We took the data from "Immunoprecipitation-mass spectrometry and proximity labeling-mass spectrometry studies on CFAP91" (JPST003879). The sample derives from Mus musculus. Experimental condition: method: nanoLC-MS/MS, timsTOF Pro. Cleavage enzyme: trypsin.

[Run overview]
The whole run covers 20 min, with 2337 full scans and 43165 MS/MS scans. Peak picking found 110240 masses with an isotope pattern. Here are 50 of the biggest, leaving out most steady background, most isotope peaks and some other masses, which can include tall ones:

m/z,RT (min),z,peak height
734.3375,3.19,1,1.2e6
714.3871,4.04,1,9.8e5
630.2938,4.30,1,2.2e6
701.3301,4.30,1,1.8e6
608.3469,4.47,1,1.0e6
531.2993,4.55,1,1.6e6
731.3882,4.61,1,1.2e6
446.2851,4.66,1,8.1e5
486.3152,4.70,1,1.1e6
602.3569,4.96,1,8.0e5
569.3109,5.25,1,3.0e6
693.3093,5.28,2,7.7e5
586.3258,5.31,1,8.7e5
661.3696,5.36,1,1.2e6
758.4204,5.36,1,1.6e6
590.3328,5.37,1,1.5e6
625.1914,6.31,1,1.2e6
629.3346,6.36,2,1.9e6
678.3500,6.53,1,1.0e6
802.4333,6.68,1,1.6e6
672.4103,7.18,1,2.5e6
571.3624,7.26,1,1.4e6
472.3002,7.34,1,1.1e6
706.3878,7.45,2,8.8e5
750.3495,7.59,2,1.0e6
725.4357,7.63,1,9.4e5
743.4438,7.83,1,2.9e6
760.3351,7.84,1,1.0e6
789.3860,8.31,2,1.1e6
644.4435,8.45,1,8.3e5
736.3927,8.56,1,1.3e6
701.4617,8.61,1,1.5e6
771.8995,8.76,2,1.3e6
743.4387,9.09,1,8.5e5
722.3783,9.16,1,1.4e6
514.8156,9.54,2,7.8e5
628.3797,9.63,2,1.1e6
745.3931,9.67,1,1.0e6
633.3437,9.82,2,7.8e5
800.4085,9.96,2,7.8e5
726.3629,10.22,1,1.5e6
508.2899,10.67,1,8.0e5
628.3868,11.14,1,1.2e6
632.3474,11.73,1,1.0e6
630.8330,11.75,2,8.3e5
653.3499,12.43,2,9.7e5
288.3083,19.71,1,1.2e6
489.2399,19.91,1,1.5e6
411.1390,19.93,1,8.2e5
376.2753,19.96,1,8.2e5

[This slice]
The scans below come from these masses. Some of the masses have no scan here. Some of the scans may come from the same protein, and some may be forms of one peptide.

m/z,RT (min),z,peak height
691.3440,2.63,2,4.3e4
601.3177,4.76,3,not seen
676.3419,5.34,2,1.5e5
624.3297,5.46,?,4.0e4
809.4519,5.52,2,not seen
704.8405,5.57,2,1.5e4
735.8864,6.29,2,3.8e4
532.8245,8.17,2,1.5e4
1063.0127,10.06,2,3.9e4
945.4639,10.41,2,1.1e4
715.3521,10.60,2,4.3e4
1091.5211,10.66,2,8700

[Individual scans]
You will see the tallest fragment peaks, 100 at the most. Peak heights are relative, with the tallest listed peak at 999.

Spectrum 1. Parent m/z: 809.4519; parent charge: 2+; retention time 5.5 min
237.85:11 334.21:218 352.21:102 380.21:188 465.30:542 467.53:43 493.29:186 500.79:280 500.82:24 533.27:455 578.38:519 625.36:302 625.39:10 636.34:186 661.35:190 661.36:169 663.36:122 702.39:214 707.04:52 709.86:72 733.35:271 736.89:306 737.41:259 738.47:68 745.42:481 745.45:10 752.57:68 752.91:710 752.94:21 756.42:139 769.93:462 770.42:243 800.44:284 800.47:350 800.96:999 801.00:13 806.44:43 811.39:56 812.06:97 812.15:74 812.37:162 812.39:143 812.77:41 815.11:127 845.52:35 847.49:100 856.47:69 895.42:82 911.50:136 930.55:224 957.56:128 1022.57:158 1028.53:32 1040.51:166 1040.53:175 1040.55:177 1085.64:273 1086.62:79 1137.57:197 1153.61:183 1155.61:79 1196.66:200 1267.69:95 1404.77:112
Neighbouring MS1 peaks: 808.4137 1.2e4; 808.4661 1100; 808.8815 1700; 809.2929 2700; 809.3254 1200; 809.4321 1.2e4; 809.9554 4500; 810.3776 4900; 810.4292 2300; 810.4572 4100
Top hit: LTHLIEHLKEQEK
P(correct): 99%
Peak assignments: 661.35 is y(5), 911.50 is y(7), 1040.55 is y(8), 1153.61 is y(9), 702.39 is y(11)^2, 752.91 is y(12)^2, 578.38 is b(5), 957.56 is b(8), 1085.64 is b(9), 756.42 is y(6)-18, 1196.66 is b(10)-18, 663.36 is b(11)-17^2, 800.44 is prec-18^2

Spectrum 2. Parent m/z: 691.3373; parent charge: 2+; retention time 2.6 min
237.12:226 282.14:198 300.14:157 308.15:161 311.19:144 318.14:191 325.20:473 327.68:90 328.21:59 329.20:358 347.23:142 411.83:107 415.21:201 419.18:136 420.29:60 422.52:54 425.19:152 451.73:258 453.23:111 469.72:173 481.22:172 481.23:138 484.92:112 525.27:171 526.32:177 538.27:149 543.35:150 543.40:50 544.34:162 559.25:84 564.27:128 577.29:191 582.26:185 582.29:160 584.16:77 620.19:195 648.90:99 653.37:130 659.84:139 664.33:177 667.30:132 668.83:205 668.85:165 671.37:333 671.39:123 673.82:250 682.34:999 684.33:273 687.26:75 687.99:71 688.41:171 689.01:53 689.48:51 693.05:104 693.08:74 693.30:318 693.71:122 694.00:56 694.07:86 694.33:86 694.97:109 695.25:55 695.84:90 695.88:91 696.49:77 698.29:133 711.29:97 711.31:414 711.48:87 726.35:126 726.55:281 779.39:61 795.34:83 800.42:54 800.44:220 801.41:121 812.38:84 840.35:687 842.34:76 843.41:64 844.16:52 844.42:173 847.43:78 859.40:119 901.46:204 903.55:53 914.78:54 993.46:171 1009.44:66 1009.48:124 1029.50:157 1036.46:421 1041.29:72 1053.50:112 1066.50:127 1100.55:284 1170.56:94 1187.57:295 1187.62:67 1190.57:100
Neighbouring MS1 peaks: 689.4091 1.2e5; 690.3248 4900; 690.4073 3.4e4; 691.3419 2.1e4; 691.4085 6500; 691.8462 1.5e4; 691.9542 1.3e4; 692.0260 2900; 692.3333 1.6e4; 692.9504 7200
Top hit: [Carbamidomethyl]-HSAQTEEPVQAK
P(correct): 70%
Next best: H[Carbamidomethyl]SAQTEEPVQAK - 20%
The peaks do not settle the modification site.
Peak assignments for the first candidate: 671.37 is y(6), 800.42 is y(7), 901.46 is y(8), 1029.50 is y(9), 1100.55 is y(10), 1187.57 is y(11), 481.22 is b(4), 582.26 is b(5), 711.31 is b(6), 840.35 is b(7), 1036.46 is b(9), 653.37 is y(6)-18, 1170.56 is y(11)-17, 693.30 is b(6)-18, 682.34 is prec-18^2

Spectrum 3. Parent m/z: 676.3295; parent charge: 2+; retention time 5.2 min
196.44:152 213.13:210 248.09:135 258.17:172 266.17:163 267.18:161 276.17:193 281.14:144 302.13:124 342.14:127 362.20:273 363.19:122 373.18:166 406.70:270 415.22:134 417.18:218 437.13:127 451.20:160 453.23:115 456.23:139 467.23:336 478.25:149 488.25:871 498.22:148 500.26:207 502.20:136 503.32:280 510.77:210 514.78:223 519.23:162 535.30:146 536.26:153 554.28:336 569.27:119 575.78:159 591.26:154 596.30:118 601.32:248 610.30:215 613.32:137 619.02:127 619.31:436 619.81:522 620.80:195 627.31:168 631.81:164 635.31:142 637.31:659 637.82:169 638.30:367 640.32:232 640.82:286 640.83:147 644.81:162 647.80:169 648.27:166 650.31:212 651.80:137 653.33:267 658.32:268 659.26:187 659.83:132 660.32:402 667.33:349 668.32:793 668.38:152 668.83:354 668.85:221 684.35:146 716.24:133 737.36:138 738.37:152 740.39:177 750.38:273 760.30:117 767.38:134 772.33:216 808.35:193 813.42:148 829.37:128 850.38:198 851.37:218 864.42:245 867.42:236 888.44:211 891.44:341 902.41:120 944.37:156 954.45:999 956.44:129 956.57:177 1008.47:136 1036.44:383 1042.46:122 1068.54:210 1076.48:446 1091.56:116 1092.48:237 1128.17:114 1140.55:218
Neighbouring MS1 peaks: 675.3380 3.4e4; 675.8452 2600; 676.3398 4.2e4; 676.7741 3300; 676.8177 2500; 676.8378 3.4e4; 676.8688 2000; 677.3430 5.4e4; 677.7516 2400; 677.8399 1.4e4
Top hit: NPSVSEHLPDEK
P(correct): 99%
Peak assignments: 601.32 is y(5), 738.37 is y(6), 867.42 is y(7), 954.45 is y(8), 1140.55 is y(10), 619.31 is y(11)^2, 864.42 is b(8), 1076.48 is b(10), 850.38 is y(7)-17, 610.30 is y(11)-18^2, 467.23 is b(5)-18, 667.33 is prec-18^2, 619.81 is y(11)^2 isotope

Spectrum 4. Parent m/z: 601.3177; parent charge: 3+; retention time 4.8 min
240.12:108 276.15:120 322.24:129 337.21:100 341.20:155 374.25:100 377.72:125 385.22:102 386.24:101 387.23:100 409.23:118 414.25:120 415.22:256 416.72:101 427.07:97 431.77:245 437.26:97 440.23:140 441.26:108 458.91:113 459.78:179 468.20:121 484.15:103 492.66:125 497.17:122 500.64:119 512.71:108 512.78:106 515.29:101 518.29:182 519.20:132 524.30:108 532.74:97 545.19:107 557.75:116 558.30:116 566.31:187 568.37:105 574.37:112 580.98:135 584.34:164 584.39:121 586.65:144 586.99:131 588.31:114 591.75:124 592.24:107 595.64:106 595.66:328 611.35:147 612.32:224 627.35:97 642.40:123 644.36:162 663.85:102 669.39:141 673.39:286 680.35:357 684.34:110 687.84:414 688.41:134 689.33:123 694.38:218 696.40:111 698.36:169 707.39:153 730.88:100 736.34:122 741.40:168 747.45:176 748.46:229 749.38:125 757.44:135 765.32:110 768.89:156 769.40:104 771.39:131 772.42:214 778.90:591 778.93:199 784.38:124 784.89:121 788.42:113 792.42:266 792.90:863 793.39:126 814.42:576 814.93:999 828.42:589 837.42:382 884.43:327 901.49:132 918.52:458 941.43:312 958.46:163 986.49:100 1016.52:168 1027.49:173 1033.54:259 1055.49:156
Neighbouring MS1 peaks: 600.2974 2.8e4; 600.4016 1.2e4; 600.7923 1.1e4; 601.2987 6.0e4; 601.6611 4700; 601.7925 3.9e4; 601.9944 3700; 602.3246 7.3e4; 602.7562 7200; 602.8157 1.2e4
Top hit: [Carbamidomethyl]-SNRPVSADGNYRPLAK
P(correct): 60%
Peak assignments: 584.39 is y(5), 747.45 is y(6), 918.52 is y(8), 1033.54 is y(9), 694.38 is y(13)^2, 772.42 is y(14)^2, 698.36 is b(6), 769.40 is b(7), 884.43 is b(8), 941.43 is b(9), 1055.49 is b(10), 687.84 is b(12)^2, 792.90 is b(14)^2, 828.42 is b(15)^2, 901.49 is y(8)-17, 1016.52 is y(9)-17, 680.35 is b(6)-18, 784.38 is b(14)-17^2, 741.40 is a(7), 1027.49 is a(10), 595.64 is prec-17^3

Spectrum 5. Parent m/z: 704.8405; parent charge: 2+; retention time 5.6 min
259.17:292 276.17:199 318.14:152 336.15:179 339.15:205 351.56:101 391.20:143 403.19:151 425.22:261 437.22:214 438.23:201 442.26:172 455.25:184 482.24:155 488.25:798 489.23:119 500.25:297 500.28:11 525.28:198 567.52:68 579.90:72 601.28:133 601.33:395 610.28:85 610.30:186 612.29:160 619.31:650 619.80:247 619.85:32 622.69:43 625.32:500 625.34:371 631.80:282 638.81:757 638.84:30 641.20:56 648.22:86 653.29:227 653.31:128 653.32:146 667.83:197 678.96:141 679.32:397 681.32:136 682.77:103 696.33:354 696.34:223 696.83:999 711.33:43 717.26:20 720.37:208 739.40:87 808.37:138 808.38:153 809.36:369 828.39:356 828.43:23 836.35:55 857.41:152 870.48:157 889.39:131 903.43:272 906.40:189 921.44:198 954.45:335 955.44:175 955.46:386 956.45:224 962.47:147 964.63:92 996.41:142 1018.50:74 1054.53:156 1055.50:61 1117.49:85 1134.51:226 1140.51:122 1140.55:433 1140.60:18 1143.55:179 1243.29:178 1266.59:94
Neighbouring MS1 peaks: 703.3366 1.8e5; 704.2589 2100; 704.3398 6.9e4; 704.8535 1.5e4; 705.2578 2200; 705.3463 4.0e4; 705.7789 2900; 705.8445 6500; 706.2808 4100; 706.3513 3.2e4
Relative to scan 3, the neutral mass is about 57.02 Da heavier. Recurring here: that scan's y(5), y(8), y(10) and y(11)^2. Shifted by that mass: that scan's b(8) to 921.44.
Top hit: [Carbamidomethyl]-NPSVSEHLPDEK
P(correct): 75%
Peak assignments: 601.33 is y(5), 954.45 is y(8), 1140.55 is y(10), 619.31 is y(11)^2, 808.37 is b(7), 921.44 is b(8), 1018.50 is b(9), 631.80 is b(11)^2, 720.37 is y(6)-18, 610.30 is y(11)-18^2, 437.22 is b(4)-18, 653.29 is b(6)-18, 903.43 is b(8)-18, 696.33 is prec-17^2, 955.46 is y(8) isotope

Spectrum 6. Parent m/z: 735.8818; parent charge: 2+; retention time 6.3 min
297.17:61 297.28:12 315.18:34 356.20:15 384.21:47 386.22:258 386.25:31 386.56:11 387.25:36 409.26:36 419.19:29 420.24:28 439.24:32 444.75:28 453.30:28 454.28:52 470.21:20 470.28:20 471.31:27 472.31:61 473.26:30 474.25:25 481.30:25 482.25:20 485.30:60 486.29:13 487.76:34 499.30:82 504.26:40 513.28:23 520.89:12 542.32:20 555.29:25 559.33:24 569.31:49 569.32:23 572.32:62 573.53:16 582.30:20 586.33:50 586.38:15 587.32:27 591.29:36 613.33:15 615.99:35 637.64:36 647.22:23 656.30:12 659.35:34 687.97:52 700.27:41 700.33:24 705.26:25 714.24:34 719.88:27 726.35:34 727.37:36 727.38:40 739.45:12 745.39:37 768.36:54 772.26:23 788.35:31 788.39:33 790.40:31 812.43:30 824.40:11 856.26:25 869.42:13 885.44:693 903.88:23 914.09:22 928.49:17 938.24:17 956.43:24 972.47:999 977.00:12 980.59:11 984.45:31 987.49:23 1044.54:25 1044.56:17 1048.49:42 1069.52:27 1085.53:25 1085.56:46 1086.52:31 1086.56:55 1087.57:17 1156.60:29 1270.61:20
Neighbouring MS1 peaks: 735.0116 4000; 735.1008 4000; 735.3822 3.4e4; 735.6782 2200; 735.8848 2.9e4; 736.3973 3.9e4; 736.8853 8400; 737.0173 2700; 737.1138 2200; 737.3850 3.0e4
Top hit: VTNAISPESSPGVGR
P(correct): 99%
Peak assignments: 572.32 is y(6), 659.35 is y(7), 788.39 is y(8), 885.44 is y(9), 972.47 is y(10), 1085.56 is y(11), 1156.60 is y(12), 1270.61 is y(13), 586.33 is b(6), 812.43 is b(8), 555.29 is y(6)-17, 482.25 is b(5)-17, 727.37 is prec-17^2, 1086.56 is y(11) isotope

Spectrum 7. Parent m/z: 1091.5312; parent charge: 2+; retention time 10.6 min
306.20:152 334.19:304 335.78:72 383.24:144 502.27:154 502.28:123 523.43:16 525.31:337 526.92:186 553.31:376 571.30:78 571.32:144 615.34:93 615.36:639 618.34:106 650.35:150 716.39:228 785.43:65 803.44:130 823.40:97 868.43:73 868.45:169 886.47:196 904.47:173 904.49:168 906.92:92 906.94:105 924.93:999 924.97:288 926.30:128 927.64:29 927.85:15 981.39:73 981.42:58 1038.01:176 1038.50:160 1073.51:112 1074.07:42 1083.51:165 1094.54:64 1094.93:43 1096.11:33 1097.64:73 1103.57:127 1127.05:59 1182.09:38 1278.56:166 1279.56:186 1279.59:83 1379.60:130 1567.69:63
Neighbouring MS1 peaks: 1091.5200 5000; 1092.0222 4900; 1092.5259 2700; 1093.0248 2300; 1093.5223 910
Top hit: [Carbamidomethyl]-YLPAITSTPTVNENDSSTSK
P(correct): 40%
Peak assignments: 981.42 is y(9), 1278.56 is y(12), 1379.60 is y(13), 1567.69 is y(15), 924.93 is y(18)^2, 502.27 is b(4), 615.36 is b(5), 716.39 is b(6), 803.44 is b(7), 904.47 is b(8), 785.43 is b(7)-18, 886.47 is b(8)-18, 1279.56 is y(12) isotope

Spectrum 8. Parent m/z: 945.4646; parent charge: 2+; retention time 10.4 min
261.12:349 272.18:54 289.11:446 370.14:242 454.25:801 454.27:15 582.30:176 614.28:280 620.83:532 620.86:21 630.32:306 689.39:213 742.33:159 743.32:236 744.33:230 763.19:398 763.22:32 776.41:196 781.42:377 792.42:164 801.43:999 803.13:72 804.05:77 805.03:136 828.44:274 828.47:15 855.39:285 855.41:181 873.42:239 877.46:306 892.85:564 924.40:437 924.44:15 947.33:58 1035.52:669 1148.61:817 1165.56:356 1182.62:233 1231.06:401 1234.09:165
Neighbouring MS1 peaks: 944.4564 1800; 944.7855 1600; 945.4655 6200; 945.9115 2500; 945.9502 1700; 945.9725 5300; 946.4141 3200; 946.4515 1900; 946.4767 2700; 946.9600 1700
Top hit: [Carbamidomethyl]-AC[Carbamidomethyl]PDLQLSATSISSGPTK
P(correct): 40%
Peak assignments: 689.39 is y(7), 776.41 is y(8), 877.46 is y(9), 1035.52 is y(11), 1148.61 is y(12), 801.43 is y(16)^2, 742.33 is b(6), 855.41 is b(7), 630.32 is y(13)-17^2, 792.42 is y(16)-18^2, 924.44 is b(8)-18

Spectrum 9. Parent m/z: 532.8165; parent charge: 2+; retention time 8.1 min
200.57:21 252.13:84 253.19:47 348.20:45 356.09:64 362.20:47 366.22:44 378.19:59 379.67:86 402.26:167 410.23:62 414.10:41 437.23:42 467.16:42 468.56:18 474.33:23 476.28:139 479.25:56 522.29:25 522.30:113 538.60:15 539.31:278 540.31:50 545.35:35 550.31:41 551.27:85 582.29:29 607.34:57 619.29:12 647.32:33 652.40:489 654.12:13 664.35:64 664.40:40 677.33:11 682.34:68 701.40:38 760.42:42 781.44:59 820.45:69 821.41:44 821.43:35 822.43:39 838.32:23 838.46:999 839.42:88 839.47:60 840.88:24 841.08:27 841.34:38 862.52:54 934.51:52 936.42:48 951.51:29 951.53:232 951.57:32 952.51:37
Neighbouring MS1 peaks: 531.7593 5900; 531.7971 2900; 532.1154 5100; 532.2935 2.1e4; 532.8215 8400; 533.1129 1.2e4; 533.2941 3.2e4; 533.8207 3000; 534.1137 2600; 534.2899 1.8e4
Top hit: LLGELHNLR
P(correct): 99%
Peak assignments: 539.31 is y(4), 652.40 is y(5), 781.44 is y(6), 838.46 is y(7), 951.53 is y(8), 476.28 is y(8)^2, 522.29 is y(4)-17, 820.45 is y(7)-18, 821.43 is y(7)-17, 934.51 is y(8)-17, 760.42 is b(7)-17

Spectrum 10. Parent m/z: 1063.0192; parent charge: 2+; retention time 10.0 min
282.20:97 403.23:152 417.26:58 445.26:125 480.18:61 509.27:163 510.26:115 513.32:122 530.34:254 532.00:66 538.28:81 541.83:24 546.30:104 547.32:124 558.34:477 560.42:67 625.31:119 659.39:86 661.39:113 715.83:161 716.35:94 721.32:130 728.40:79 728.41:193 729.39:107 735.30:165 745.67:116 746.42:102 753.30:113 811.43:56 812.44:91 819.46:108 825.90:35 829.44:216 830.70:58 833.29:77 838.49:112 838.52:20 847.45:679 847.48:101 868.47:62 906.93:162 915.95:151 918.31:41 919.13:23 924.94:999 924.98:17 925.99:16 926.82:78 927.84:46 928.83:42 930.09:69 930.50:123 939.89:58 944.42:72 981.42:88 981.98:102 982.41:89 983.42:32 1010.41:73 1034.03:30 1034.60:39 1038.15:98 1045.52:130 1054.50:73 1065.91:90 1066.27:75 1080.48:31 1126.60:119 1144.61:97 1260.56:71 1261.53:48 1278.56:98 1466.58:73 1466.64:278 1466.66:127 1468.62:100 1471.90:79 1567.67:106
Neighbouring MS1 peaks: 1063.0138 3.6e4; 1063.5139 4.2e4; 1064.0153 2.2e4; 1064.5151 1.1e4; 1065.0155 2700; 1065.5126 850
Top hit: YLPAITSTPTVNENDSSTSK
P(correct): 90%
Peak assignments: 981.42 is y(9), 1080.48 is y(10), 1278.56 is y(12), 1466.66 is y(14), 924.94 is y(18)^2, 558.34 is b(5), 659.39 is b(6), 746.42 is b(7), 847.45 is b(8), 1144.61 is b(11), 1260.56 is y(12)-18, 1261.53 is y(12)-17, 915.95 is y(18)-18^2, 728.40 is b(7)-18, 829.44 is b(8)-18, 1126.60 is b(11)-18, 530.34 is a(5), 819.46 is a(8), 1054.50 is prec-17^2

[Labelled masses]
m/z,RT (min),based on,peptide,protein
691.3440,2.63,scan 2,[Carbamidomethyl]-HSAQTEEPVQAK (site uncertain),Pcm1
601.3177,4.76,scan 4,[Carbamidomethyl]-SNRPVSADGNYRPLAK (uncertain),"Pcm1, if the peptide is right"
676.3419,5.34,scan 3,NPSVSEHLPDEK,Pcm1
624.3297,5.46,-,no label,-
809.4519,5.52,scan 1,LTHLIEHLKEQEK,Pcm1
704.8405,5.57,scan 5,[Carbamidomethyl]-NPSVSEHLPDEK (uncertain),"Pcm1, if the peptide is right"
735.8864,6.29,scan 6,VTNAISPESSPGVGR,Pcm1
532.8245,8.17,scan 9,LLGELHNLR,Pcm1
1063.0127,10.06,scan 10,YLPAITSTPTVNENDSSTSK,Pcm1
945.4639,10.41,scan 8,[Carbamidomethyl]-AC[Carbamidomethyl]PDLQLSATSISSGPTK (only a guess),"Pcm1, if the peptide is right"
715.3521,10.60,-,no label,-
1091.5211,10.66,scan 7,[Carbamidomethyl]-YLPAITSTPTVNENDSSTSK (only a guess),"Pcm1, if the peptide is right"

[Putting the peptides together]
- Scans 1, 2, 3, 6, 9 and 10: 6 peptides of Pericentriolar material 1 protein (Pcm1, Q9R0L6). These scans cover residues 60-74, 239-251, 382-393, 413-421, 786-805 and 1331-1342 of its 2025 residues. Scans 4, 5, 7 and 8 may belong here too.